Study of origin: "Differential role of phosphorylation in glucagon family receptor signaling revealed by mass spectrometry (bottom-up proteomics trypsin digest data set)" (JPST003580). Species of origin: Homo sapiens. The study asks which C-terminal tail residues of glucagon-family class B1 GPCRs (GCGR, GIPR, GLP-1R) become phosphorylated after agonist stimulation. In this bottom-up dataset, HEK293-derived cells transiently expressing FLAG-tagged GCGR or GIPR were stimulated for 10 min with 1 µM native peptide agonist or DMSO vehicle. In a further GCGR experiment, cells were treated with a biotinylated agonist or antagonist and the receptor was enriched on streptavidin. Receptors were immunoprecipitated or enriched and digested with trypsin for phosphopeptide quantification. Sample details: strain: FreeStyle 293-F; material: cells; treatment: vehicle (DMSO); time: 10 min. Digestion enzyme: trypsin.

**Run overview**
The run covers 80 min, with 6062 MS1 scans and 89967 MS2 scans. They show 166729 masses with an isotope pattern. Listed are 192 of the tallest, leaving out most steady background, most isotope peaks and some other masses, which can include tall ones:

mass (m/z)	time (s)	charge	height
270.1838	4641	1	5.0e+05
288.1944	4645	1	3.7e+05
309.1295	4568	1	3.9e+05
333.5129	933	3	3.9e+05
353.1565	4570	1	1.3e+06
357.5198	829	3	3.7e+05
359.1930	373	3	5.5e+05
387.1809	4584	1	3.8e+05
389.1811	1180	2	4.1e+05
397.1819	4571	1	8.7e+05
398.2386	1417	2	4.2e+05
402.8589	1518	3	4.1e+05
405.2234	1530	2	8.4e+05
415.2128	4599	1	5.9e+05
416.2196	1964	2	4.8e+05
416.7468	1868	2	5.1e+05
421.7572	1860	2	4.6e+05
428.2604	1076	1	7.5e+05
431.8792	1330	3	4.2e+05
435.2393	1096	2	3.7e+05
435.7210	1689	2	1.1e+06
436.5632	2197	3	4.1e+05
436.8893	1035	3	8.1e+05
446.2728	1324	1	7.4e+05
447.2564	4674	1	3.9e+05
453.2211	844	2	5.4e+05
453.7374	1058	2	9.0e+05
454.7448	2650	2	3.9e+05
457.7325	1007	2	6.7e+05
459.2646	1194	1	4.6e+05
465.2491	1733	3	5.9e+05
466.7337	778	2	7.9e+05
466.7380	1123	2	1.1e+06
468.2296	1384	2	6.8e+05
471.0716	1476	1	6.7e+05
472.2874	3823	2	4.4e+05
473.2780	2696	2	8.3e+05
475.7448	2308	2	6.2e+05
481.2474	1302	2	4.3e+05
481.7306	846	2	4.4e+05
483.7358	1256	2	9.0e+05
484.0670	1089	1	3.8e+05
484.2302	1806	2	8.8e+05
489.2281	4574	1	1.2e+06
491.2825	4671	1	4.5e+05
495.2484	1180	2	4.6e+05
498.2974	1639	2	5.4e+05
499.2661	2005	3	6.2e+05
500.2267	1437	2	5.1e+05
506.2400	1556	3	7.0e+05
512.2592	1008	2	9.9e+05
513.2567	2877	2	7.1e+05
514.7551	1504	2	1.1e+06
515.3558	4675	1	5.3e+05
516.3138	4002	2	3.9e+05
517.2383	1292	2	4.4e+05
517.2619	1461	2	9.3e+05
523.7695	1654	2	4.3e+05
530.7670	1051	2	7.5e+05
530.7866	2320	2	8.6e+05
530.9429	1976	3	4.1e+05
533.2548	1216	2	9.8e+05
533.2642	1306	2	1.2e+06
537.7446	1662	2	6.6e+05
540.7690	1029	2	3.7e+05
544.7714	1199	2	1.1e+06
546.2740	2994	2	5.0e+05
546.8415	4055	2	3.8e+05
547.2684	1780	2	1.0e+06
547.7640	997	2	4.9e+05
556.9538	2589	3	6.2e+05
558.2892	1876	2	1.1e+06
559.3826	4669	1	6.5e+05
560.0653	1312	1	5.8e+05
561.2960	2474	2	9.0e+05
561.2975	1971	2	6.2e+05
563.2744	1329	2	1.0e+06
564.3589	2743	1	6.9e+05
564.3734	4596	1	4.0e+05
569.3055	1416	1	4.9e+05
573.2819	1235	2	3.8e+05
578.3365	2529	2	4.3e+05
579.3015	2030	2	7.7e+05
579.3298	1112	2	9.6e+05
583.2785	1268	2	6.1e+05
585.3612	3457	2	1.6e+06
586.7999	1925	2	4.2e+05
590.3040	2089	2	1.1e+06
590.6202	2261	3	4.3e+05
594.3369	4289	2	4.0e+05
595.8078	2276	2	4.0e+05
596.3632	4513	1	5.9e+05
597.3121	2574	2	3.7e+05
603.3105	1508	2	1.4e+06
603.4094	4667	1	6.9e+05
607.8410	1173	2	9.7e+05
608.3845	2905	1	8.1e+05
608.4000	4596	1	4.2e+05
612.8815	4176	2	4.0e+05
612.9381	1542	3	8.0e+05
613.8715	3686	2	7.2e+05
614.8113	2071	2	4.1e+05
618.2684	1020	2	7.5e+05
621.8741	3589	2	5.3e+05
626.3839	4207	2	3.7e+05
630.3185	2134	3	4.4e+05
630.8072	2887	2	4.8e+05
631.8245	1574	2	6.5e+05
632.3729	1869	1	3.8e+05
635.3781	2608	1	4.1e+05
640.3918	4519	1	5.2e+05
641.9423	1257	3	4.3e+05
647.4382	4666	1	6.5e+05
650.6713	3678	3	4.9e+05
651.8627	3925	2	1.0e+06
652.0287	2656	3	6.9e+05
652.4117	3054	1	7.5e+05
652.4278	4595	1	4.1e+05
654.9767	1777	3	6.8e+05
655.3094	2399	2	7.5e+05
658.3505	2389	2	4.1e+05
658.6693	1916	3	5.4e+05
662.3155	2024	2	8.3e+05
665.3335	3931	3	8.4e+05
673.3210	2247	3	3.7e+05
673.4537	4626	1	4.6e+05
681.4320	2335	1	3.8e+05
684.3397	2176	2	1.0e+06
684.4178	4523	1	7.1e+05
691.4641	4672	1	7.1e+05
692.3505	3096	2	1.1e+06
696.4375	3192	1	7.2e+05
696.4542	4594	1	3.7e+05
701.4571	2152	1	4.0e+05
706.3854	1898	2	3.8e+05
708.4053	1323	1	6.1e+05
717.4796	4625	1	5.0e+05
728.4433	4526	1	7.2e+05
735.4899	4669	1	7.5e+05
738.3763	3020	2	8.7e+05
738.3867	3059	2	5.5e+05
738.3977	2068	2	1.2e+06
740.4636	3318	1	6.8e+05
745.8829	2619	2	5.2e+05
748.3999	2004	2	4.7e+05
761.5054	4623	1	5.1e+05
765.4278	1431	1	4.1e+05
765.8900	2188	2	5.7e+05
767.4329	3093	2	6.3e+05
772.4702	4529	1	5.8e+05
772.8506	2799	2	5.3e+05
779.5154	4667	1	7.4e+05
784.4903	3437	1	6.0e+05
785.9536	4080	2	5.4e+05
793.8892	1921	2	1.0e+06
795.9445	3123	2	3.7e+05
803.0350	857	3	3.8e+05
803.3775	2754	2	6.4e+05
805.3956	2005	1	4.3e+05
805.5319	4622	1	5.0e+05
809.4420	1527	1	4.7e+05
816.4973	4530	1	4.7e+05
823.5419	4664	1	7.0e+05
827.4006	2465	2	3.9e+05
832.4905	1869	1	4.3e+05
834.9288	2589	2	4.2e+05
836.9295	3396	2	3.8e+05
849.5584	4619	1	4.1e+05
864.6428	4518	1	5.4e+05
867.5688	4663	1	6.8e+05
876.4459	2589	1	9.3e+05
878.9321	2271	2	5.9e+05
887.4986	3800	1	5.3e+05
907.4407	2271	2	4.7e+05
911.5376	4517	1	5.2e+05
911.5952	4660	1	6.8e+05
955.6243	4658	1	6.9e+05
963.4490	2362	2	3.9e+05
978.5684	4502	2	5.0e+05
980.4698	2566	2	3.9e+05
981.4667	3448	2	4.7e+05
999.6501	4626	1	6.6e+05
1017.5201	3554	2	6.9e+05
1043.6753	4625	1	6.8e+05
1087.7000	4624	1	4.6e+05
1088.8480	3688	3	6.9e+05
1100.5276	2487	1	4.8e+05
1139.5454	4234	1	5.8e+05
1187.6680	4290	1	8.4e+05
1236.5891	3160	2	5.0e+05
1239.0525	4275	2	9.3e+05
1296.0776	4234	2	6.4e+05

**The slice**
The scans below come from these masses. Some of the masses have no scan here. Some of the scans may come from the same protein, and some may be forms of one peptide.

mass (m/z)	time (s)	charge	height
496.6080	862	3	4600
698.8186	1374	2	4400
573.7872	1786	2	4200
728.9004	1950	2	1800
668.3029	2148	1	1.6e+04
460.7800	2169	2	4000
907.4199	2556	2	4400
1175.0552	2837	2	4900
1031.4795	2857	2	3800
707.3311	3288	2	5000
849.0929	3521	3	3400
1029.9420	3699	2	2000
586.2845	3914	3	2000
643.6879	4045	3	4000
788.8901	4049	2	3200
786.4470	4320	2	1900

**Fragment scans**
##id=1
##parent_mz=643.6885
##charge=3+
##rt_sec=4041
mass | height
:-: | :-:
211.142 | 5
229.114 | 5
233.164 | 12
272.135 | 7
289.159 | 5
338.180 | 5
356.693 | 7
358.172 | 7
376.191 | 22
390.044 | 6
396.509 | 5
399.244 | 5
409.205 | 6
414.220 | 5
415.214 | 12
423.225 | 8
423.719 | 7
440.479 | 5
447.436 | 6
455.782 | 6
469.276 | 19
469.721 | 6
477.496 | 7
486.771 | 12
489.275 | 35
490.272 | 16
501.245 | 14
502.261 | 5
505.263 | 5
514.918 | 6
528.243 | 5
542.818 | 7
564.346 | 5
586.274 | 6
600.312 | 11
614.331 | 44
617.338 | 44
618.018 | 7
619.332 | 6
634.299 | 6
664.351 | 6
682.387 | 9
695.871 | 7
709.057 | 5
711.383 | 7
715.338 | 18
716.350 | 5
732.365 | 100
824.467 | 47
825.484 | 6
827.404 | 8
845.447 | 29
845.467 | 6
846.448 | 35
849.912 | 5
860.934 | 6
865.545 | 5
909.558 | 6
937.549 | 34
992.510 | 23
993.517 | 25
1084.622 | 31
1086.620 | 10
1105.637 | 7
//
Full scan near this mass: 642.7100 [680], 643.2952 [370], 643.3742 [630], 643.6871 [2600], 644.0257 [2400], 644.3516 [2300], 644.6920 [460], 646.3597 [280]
Shortlist:
- TVHYLPILFIDQLSNR	0.99
From: Lipid scramblase CLPTM1L (CLPTM1L, Q96KA5)
Ions assigned: 211.142 (LP internal), 272.135 (y2-NH3), 289.159 (y2), 338.180 (b3), 358.172 (y6-NH3++), 376.191 (y3), 414.220 (y7-H2O++), 423.225 (y7++), 469.276 (b8++), 489.275 (y4), 501.245 (b4), 542.818 (b9++), 600.312 (y5-NH3), 614.331 (b5), 617.338 (y5), 711.383 (b6), 715.338 (y6-NH3), 732.365 (y6), 824.467 (b7), 845.447 (y7), 909.558 (a8), 937.549 (b8), 992.510 (y8), 993.517 (y8 isotope), 1084.622 (b9)

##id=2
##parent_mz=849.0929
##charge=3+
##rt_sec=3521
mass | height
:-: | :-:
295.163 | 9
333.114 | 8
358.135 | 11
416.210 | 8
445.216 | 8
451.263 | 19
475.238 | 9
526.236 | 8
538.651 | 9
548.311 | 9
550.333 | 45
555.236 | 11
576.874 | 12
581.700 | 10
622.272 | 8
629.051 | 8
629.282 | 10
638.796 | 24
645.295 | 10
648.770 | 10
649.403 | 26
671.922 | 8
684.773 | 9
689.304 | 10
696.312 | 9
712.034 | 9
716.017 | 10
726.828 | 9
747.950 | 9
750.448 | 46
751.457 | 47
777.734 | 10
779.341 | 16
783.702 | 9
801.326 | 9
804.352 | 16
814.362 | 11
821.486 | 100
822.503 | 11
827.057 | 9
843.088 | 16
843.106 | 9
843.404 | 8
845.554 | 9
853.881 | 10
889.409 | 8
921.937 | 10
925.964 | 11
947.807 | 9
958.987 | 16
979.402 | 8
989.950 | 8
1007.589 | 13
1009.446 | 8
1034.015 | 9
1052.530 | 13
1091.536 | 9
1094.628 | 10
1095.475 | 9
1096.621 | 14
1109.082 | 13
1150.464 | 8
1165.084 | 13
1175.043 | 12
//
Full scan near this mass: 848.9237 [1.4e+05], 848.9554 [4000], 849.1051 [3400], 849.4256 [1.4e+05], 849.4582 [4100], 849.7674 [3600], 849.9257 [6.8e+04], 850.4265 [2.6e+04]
Shortlist:
- SENLGQGDKPDYFSSVATVVYLR	0.90
From: Replication protein A 70 kDa DNA-binding subunit (RPA1, P27694)
Ions assigned: 358.135 (GQGD internal), 451.263 (y3), 550.333 (y4), 629.282 (b6), 649.403 (y5), 750.448 (y6), 801.326 (b8), 804.352 (b15-H2O++), 821.486 (y7), 843.088 (p-H2O+++), 843.404 (p-NH3+++), 853.881 (b16-H2O++), 889.409 (b17-H2O++), 958.987 (y17++), 989.950 (b19-NH3++), 1007.589 (y9), 1009.446 (b10-NH3), 1094.628 (y10), 1165.084 (y21++)

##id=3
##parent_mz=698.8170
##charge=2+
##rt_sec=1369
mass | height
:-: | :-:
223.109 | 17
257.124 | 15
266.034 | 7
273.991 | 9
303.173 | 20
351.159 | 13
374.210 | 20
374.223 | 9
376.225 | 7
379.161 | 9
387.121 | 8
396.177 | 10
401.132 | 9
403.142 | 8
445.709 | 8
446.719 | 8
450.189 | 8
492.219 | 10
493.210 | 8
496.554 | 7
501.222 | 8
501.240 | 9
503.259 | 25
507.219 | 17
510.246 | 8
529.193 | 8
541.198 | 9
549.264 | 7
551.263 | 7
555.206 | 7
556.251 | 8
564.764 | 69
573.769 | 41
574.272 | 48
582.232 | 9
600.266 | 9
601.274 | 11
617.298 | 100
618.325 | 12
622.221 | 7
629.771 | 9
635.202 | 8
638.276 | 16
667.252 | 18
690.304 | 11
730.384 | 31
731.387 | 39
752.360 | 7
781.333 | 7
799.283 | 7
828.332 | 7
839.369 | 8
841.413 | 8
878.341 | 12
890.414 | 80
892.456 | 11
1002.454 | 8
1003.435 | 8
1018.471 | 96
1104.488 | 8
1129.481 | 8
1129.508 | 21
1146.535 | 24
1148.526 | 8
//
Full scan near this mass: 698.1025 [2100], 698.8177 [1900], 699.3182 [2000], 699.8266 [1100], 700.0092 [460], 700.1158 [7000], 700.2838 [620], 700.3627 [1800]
Shortlist:
- SYQQC[+57.0215]INEAQR	0.99
From: Coatomer subunit epsilon (COPE, O14579)
Ions assigned: 223.109 (a2), 257.124 (QQ internal), 303.173 (y2), 374.210 (y3), 379.161 (b3), 445.709 (y7++), 501.222 (y8-NH3++), 503.259 (y4), 507.219 (b4), 564.764 (y9-H2O++), 573.769 (y9++), 574.272 (y9++ isotope), 600.266 (y5-NH3), 617.298 (y5), 667.252 (b5), 690.304 (p-NH3++), 730.384 (y6), 890.414 (y7), 1018.471 (y8), 1129.508 (y9-NH3), 1146.535 (y9)

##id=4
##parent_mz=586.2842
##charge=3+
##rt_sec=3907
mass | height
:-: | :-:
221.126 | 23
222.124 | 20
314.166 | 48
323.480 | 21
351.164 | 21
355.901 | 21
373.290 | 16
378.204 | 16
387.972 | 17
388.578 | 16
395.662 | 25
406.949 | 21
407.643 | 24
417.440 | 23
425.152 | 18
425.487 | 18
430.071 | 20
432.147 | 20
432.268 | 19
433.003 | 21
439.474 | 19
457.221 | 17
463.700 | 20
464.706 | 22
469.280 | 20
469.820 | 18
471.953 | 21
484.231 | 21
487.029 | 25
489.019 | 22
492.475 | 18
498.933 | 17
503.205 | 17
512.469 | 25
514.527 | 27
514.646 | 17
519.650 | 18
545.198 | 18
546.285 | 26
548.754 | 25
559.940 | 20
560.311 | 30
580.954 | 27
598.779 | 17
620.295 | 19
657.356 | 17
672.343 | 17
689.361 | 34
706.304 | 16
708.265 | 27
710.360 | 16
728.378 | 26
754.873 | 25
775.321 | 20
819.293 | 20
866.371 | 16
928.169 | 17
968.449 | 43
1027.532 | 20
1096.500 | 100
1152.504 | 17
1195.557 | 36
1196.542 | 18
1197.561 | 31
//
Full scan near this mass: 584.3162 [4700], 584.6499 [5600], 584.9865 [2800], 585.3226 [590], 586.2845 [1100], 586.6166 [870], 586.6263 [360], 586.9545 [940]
Shortlist:
- TFAELVEDYEHYIK	0.75
- something else	0.25
From: Probable ATP-dependent RNA helicase DDX20 (DDX20, Q9UHI6), if the peptide is right
Ions assigned: 221.126 (a2), 484.231 (y7++), 545.198 (DYEH internal), 548.754 (y8++), 560.311 (y4), 672.343 (y5-NH3), 689.361 (y5), 754.873 (y12++), 1096.500 (y8), 1195.557 (y9)

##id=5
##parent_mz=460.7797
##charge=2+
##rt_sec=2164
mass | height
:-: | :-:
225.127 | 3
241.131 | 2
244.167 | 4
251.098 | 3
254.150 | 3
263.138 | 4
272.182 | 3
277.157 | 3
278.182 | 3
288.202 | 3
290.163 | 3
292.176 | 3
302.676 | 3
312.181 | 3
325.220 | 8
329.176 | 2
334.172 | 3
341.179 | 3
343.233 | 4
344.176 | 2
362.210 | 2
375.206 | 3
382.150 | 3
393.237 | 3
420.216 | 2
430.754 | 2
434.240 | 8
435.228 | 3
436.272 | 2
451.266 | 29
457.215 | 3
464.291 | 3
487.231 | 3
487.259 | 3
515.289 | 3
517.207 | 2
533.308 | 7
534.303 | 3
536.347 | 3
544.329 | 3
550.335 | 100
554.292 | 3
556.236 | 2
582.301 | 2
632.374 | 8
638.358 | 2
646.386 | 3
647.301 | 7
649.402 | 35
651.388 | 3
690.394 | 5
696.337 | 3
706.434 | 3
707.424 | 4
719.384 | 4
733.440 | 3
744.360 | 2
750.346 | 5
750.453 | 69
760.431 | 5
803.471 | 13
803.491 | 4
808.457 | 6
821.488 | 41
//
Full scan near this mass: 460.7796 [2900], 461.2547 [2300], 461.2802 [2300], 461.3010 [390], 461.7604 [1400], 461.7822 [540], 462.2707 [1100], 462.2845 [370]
Relative to scan 2, this peptide measures about 1624.71 Da lighter. Recurring here: that scan's y3, y4, y5, y6 and y7.
Shortlist:
- VATVVYLR	0.99
From: Replication protein A 70 kDa DNA-binding subunit (RPA1, P27694)
Ions assigned: 244.167 (a3), 254.150 (b3-H2O), 263.138 (VY internal), 277.157 (YL internal), 288.202 (y2), 362.210 (VVY internal), 434.240 (y3-NH3), 451.266 (y3), 533.308 (y4-NH3), 550.335 (y4), 632.374 (y5-NH3), 649.402 (y5), 750.453 (y6), 803.471 (y7-H2O), 821.488 (y7)

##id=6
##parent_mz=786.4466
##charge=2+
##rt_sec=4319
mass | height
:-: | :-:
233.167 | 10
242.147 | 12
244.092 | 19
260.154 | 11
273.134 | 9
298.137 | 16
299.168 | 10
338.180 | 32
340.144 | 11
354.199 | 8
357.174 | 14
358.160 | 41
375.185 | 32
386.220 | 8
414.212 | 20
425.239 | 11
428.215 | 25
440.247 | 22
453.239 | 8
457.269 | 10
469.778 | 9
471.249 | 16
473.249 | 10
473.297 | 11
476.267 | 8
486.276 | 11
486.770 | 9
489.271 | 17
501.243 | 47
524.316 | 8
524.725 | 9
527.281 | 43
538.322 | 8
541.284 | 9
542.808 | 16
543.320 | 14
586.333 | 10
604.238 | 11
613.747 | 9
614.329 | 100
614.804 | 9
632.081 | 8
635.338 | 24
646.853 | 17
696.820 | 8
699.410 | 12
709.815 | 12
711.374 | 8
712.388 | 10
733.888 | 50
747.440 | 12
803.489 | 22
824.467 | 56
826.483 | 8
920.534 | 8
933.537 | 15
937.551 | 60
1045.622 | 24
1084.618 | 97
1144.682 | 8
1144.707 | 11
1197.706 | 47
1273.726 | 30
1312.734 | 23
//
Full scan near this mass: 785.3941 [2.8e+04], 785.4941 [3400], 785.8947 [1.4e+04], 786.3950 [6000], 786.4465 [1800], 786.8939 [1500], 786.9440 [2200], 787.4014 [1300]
Relative to scan 1, the neutral mass is about 357.17 Da lighter. Shared peaks include scan 1's b3, b4, b5, b6, b7, b8, b9 and b9++. Shifted by that mass: scan 1's y8 to 635.338 (y5 here).
Shortlist:
- TVHYLPILFIDQL	0.99
From: Lipid scramblase CLPTM1L (CLPTM1L, Q96KA5)
Ions assigned: 242.147 (y2-H2O), 244.092 (DQ internal), 338.180 (b3), 357.174 (y3-H2O), 358.160 (y3-NH3), 375.185 (y3), 414.212 (HYL internal), 471.249 (y4-NH3), 473.249 (a4), 489.271 (LFID internal), 501.243 (b4), 542.808 (b9++), 586.333 (a5), 614.329 (b5), 635.338 (y5), 699.410 (PILFID internal), 711.374 (b6), 712.388 (b12-NH3++), 824.467 (b7), 937.551 (b8), 1084.618 (b9), 1197.706 (b10), 1312.734 (b11)

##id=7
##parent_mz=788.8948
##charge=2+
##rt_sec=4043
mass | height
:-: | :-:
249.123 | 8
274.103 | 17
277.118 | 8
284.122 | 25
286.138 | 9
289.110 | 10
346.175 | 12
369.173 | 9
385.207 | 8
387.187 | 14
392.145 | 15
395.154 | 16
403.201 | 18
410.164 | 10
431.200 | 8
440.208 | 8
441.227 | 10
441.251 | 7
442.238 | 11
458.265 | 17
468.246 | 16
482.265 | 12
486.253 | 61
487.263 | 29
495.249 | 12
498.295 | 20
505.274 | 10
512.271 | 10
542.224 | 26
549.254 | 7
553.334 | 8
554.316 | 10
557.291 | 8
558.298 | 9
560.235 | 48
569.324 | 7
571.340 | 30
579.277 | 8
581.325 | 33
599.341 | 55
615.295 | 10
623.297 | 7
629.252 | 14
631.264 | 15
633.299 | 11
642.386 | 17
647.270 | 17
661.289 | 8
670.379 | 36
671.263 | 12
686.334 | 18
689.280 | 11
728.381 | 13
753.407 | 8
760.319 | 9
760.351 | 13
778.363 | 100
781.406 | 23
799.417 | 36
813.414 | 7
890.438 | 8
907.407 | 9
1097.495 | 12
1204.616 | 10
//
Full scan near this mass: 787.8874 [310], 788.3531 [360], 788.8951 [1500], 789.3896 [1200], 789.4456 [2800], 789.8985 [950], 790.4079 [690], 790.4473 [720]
Shortlist:
- TGDVLLAEPADFESL	0.99
From: Probable ATP-dependent RNA helicase DDX20 (DDX20, Q9UHI6)
Ions assigned: 274.103 (b3), 385.207 (GDVL internal), 392.145 (DFE internal), 458.265 (a5), 468.246 (b5-H2O), 486.253 (b5), 495.249 (y4), 560.235 (PADFE internal), 581.325 (b6-H2O), 599.341 (b6), 642.386 (a7), 647.270 (PADFES internal), 670.379 (b7), 760.351 (y7-H2O), 778.363 (y7), 781.406 (b8-H2O), 799.417 (b8), 907.407 (y8), 1204.616 (y11)

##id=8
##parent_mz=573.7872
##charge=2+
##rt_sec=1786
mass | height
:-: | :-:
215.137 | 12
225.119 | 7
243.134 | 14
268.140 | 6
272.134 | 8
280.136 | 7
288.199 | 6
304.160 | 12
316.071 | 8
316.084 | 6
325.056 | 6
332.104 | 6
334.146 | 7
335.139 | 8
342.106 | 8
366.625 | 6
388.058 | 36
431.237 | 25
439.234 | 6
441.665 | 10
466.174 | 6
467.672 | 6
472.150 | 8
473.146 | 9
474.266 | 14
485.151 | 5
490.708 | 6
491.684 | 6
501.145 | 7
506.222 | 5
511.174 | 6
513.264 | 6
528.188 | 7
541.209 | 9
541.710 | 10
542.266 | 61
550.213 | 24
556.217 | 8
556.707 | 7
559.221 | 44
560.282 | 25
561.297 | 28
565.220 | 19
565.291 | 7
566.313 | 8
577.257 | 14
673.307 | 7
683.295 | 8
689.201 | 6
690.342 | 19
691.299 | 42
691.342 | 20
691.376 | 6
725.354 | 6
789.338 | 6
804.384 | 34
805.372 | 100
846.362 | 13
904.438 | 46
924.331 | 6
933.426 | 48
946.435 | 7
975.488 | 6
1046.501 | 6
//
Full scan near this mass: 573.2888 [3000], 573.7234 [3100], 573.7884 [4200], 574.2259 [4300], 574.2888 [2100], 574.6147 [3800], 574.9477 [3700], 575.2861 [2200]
Shortlist:
- ELVDESGEIR	0.99
From: Replication protein A 70 kDa DNA-binding subunit (RPA1, P27694)
Ions assigned: 215.137 (a2), 225.119 (b2-H2O), 243.134 (b2), 288.199 (y2), 474.266 (y4), 561.297 (y5), 673.307 (b6), 690.342 (y6), 805.372 (y7), 904.438 (y8)

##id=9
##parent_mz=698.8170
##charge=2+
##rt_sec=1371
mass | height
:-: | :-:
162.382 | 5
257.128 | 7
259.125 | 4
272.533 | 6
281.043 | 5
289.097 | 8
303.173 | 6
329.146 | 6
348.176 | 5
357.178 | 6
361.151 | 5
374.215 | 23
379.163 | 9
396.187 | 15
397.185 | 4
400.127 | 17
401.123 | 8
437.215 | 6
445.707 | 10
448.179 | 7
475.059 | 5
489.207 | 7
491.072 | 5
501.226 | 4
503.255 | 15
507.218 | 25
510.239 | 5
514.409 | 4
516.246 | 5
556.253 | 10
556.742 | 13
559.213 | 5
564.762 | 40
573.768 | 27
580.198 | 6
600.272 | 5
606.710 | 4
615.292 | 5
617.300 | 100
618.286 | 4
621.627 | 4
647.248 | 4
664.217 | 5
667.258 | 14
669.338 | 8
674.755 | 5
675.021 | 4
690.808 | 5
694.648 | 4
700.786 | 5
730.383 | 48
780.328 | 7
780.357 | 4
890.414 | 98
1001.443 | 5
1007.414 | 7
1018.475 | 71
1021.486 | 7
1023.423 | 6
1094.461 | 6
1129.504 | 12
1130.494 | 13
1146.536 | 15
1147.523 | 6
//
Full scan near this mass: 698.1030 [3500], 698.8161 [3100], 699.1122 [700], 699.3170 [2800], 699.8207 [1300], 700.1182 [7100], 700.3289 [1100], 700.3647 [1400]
The same precursor as scan 3 and at about the same time. Shared peaks include scan 3's y4, y5, y6, y7, y7++, y8, y9 and y9++.
Shortlist:
- SYQQC[+57.0215]INEAQR	0.99
From: Coatomer subunit epsilon (COPE, O14579)
Ions assigned: 289.097 (QC[+57.0215] internal), 303.173 (y2), 329.146 (EAQ internal), 357.178 (y6-NH3++), 361.151 (b3-H2O), 374.215 (y3), 379.163 (b3), 445.707 (y7++), 489.207 (b4-H2O), 501.226 (y8-NH3++), 503.255 (y4), 507.218 (b4), 564.762 (y9-H2O++), 573.768 (y9++), 600.272 (y5-NH3), 617.300 (y5), 667.258 (b5), 730.383 (y6), 780.328 (b6), 890.414 (y7), 1001.443 (y8-NH3), 1018.475 (y8), 1023.423 (b8), 1094.461 (b9), 1129.504 (y9-NH3), 1146.536 (y9)

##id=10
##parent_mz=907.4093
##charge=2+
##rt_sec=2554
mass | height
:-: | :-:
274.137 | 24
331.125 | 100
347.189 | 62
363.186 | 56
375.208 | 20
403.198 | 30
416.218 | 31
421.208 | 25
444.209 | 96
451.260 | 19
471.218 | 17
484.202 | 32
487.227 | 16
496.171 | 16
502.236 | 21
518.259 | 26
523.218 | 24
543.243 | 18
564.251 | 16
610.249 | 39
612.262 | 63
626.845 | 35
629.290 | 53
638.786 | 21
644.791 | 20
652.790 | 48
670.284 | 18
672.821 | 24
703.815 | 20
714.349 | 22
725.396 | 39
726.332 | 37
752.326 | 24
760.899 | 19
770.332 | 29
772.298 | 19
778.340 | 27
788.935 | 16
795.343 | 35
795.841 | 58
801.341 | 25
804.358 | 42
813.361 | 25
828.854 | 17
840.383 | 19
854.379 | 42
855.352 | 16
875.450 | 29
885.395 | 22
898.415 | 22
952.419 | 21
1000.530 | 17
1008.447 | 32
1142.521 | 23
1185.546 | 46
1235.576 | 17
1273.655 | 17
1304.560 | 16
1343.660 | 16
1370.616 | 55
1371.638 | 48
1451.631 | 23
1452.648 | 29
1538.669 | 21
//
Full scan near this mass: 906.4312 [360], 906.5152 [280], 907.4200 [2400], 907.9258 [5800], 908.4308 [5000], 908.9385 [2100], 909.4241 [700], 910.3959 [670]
Relative to scan 2, this peptide measures about 731.45 Da lighter. Shared peaks include that scan's b6 and b8. Moved by the same mass: scan 2's y10 to 363.186 (y4 here).
Shortlist:
- SENLGQGDKPDYFSSVA	0.99
From: Replication protein A 70 kDa DNA-binding subunit (RPA1, P27694)
Ions assigned: 274.137 (SSV internal), 331.125 (b3), 363.186 (y4), 421.208 (FSSV internal), 444.209 (b4), 484.202 (b5-NH3), 523.218 (PDYF internal), 610.249 (PDYFS internal), 612.262 (b6-NH3), 629.290 (b6), 652.790 (b12++), 726.332 (b13++), 770.332 (y7-H2O), 801.341 (b8), 804.358 (b15-H2O++), 813.361 (b15++), 854.379 (b16-NH3++), 885.395 (y8), 898.415 (p-H2O++), 1185.546 (y11), 1304.560 (b12), 1370.616 (y13), 1451.631 (b13), 1538.669 (b14)

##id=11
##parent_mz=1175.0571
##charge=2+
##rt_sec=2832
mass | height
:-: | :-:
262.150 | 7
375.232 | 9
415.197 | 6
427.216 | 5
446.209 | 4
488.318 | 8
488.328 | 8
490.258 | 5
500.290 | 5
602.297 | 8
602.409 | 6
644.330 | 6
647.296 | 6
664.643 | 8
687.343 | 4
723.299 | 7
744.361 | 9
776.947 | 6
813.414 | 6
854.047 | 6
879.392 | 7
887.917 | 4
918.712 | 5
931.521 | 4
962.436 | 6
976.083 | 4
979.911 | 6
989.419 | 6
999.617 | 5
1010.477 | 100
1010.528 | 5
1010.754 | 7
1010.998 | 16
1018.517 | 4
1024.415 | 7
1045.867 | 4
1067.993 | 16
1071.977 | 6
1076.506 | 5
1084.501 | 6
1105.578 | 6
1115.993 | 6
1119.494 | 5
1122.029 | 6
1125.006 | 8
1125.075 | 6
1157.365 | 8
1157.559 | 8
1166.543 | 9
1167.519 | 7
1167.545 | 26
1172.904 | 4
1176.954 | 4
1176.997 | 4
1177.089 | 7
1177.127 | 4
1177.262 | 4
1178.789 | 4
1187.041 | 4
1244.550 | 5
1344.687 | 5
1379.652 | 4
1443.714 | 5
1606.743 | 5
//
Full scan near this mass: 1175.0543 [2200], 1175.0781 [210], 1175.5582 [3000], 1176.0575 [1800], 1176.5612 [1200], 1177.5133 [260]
Shortlist:
- TIDPPYGPENC[+57.0215]SSSNEIILSR	0.99
From: Gem-associated protein 6 (GEMIN6, Q8WXD5)
Ions assigned: 262.150 (y2), 375.232 (y3), 415.197 (PPYG internal), 427.216 (b4), 488.318 (y4), 687.343 (b6), 744.361 (b7), 931.521 (y8), 1010.477 (y18++), 1067.993 (y19++), 1084.501 (b10), 1105.578 (y10), 1166.543 (p-NH3++), 1379.652 (y12)

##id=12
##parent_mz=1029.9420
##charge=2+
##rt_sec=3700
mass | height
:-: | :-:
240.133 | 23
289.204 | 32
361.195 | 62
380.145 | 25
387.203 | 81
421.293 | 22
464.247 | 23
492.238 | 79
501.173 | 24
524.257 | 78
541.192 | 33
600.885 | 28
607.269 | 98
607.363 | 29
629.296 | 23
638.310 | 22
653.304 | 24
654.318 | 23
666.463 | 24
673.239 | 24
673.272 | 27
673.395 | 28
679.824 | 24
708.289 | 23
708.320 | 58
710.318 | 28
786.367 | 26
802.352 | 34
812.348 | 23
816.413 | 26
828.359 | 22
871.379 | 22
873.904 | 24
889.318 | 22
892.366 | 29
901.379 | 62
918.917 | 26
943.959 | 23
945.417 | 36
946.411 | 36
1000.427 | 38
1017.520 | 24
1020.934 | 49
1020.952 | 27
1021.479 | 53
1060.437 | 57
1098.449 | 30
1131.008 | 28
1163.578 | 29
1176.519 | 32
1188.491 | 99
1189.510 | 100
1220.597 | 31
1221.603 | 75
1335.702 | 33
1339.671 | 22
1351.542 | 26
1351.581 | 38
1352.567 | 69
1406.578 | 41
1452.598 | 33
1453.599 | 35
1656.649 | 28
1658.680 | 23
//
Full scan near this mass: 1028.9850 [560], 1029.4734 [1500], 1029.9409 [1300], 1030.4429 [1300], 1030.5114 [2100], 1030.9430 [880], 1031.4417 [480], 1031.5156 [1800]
Shortlist:
- [+57.0215]-LSFSDTYQDYEEYWR	0.75
- something else	0.25
From: Probable ATP-dependent RNA helicase DDX20 (DDX20, Q9UHI6), if the peptide is right
Ions assigned: 240.133 (b2-H2O), 361.195 (y2), 380.145 (DTY internal), 387.203 (b3-H2O), 464.247 (a4), 492.238 (b4), 524.257 (y3), 607.269 (b5), 653.304 (y4), 708.320 (b6), 871.379 (b7), 892.366 (y13-H2O++), 901.379 (y13++), 945.417 (y6), 1020.934 (p-H2O++), 1060.437 (y7), 1188.491 (y8), 1351.542 (y9), 1406.578 (b11), 1452.598 (y10), 1453.599 (y10 isotope)

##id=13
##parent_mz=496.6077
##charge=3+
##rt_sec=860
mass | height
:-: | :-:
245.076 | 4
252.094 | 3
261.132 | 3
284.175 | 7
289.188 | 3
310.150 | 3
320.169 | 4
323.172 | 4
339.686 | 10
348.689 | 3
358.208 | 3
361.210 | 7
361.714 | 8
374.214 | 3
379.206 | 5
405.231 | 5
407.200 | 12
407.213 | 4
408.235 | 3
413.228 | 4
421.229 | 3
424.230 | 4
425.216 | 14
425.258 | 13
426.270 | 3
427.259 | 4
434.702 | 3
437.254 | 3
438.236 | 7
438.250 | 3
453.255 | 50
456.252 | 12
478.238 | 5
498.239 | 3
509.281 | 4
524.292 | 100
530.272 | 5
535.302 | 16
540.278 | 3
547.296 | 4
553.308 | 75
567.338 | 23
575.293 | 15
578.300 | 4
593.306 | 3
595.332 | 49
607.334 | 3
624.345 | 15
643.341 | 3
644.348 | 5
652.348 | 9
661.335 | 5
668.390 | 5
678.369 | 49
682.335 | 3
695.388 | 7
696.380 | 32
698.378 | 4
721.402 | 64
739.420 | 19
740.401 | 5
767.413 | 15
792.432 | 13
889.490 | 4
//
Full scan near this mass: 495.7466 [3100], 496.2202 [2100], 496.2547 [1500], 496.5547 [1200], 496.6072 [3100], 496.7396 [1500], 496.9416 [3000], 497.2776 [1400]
Shortlist:
- RGAPAAATAPAPTAHK	0.99
From: Histone H1.10 (H1-10, Q92522)
Ions assigned: 284.175 (y2), 310.150 (TAH internal), 339.686 (b8-H2O++), 348.689 (b8++), 361.210 (y7++), 407.200 (PTAH internal), 424.230 (b10-NH3++), 425.258 (a5), 438.236 (y9-H2O++), 438.250 (y4-H2O), 453.255 (b5), 456.252 (y4), 509.281 (y11-H2O++), 524.292 (b6), 535.302 (y5-H2O), 553.308 (y5), 567.338 (a7), 575.293 (PAPTAH internal), 578.300 (b7-NH3), 595.332 (b7), 624.345 (y6), 678.369 (b8-H2O), 696.380 (b8), 721.402 (y7), 739.420 (a9), 767.413 (b9), 792.432 (y8)

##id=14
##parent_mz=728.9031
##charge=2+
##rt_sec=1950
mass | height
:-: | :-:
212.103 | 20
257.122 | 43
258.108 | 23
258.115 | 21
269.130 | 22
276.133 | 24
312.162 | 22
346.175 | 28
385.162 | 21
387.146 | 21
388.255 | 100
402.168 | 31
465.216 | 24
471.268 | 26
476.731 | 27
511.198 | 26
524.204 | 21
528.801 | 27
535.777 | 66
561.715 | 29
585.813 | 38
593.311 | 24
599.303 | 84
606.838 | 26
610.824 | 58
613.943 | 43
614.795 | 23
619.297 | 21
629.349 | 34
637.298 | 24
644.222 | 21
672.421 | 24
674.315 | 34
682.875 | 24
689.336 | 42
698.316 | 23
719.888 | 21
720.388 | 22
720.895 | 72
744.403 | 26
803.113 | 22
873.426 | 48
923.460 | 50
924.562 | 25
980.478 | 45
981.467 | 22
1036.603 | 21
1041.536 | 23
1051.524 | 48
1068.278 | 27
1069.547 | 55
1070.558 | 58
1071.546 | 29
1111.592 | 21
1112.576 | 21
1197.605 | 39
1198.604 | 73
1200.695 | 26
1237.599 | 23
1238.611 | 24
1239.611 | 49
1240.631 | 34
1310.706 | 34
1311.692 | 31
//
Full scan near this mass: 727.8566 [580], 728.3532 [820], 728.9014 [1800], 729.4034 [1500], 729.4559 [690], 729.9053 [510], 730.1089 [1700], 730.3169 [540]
Shortlist:
- [+57.0215]-AAGFERPSPVQLK	0.50
- something else	0.50
From: Probable ATP-dependent RNA helicase DDX20 (DDX20, Q9UHI6), if the peptide is right
Ions assigned: 257.122 (b3), 276.133 (AGF internal), 388.255 (y3), 476.731 (b9-H2O++), 599.303 (b11++), 629.349 (y11++), 689.336 (b6), 719.888 (p-H2O++), 720.388 (p-NH3++), 873.426 (b8), 924.562 (y8), 1051.524 (b10-H2O), 1069.547 (b10), 1070.558 (b10 isotope), 1197.605 (b11), 1200.695 (y10), 1310.706 (b12), 1311.692 (y12-NH3)

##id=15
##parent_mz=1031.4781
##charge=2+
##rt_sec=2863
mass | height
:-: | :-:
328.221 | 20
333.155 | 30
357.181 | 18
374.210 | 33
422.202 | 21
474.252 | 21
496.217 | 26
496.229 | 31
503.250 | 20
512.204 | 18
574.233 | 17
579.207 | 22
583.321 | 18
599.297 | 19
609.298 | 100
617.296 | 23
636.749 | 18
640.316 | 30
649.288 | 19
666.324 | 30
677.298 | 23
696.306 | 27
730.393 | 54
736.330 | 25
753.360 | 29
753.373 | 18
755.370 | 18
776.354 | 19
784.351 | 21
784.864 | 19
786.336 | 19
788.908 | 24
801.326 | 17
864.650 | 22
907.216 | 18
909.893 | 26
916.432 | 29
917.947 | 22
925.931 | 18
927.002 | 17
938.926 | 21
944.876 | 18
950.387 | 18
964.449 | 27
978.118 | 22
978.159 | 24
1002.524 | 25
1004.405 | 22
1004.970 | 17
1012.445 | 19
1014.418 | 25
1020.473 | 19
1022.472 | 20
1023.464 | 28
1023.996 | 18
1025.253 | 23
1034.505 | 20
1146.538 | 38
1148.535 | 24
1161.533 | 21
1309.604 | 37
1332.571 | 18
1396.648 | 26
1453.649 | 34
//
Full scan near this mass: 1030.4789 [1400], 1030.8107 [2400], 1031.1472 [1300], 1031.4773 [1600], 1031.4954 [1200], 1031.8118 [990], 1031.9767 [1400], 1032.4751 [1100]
Against scan 3, the neutral mass is about 665.32 Da heavier. Shared peaks include scan 3's y3, y4, y5, y6 and y9. Shifted by that mass: that scan's b5 to 1332.571 (b11 here).
Shortlist:
- NAFYIGSYQQC[+57.0215]INEAQR	0.99
From: Coatomer subunit epsilon (COPE, O14579)
Ions assigned: 333.155 (b3), 357.181 (y3-NH3), 374.210 (y3), 496.217 (b4), 503.250 (y4), 599.297 (y5-H2O), 609.298 (b5), 617.296 (y5), 649.288 (b6-NH3), 666.324 (b6), 730.393 (y6), 736.330 (b7-NH3), 753.360 (b7), 916.432 (b8), 938.926 (y15++), 1022.472 (p-H2O++), 1146.538 (y9), 1309.604 (y10), 1332.571 (b11), 1396.648 (y11), 1453.649 (y12)

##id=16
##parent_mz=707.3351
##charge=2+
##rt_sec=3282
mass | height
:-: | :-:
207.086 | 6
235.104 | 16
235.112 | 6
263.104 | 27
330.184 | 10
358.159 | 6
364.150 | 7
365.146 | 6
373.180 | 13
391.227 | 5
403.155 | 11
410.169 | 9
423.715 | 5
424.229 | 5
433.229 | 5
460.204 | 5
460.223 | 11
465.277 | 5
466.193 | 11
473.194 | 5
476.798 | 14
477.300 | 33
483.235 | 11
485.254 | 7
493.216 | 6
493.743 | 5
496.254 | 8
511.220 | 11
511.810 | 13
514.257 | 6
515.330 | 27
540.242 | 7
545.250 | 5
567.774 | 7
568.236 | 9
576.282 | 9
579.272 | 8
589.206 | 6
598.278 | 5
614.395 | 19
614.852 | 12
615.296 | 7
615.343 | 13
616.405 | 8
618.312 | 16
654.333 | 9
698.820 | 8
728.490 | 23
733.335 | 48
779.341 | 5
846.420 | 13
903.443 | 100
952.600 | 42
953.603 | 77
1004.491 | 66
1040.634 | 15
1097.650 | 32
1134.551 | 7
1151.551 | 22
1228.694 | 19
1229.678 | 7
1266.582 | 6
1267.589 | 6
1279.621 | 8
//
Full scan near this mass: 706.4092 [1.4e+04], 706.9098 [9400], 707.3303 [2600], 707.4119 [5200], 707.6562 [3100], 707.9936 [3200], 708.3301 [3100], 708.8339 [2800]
Shortlist:
- FDFTGIDDLENK	0.99
From: Replication protein A 70 kDa DNA-binding subunit (RPA1, P27694)
Ions assigned: 235.104 (a2), 263.104 (b2), 358.159 (DLE internal), 364.150 (DFT internal), 410.169 (b3), 423.715 (y7++), 493.743 (y9-H2O++), 511.220 (b4), 540.242 (a5), 567.774 (y10-NH3++), 568.236 (b5), 576.282 (y10++), 618.312 (y5), 698.820 (p-NH3++), 733.335 (y6), 846.420 (y7), 903.443 (y8), 1004.491 (y9), 1151.551 (y10), 1266.582 (y11), 1267.589 (y11 isotope)

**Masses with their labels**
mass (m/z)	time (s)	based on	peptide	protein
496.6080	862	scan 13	RGAPAAATAPAPTAHK	H1-10
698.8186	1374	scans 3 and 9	SYQQC[+57.0215]INEAQR	COPE
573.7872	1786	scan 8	ELVDESGEIR	RPA1
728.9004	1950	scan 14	[+57.0215]-AAGFERPSPVQLK (only a guess)	DDX20, if the peptide is right
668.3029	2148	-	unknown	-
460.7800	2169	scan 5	VATVVYLR	RPA1
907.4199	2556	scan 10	SENLGQGDKPDYFSSVA	RPA1
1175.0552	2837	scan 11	TIDPPYGPENC[+57.0215]SSSNEIILSR	GEMIN6
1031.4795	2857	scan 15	NAFYIGSYQQC[+57.0215]INEAQR	COPE
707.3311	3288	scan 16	FDFTGIDDLENK	RPA1
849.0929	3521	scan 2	SENLGQGDKPDYFSSVATVVYLR	RPA1
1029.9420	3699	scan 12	[+57.0215]-LSFSDTYQDYEEYWR (uncertain)	DDX20, if the peptide is right
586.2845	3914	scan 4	TFAELVEDYEHYIK (uncertain)	DDX20, if the peptide is right
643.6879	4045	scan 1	TVHYLPILFIDQLSNR	CLPTM1L
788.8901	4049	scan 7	TGDVLLAEPADFESL	DDX20
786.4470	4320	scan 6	TVHYLPILFIDQL	CLPTM1L

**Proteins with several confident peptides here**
- Scans 1 and 6: 2 peptides of Lipid scramblase CLPTM1L (CLPTM1L, Q96KA5). These scans cover residues 206-221 of its 538 residues.
- Scans 2, 5, 8, 10 and 16: 5 peptides of Replication protein A 70 kDa DNA-binding subunit (RPA1, P27694). These scans cover residues 225-234, 300-311 and 450-472 of its 616 residues.
- Scans 3, 9 and 15: 2 peptides of Coatomer subunit epsilon (COPE, O14579). These scans cover residues 24-40 of its 308 residues.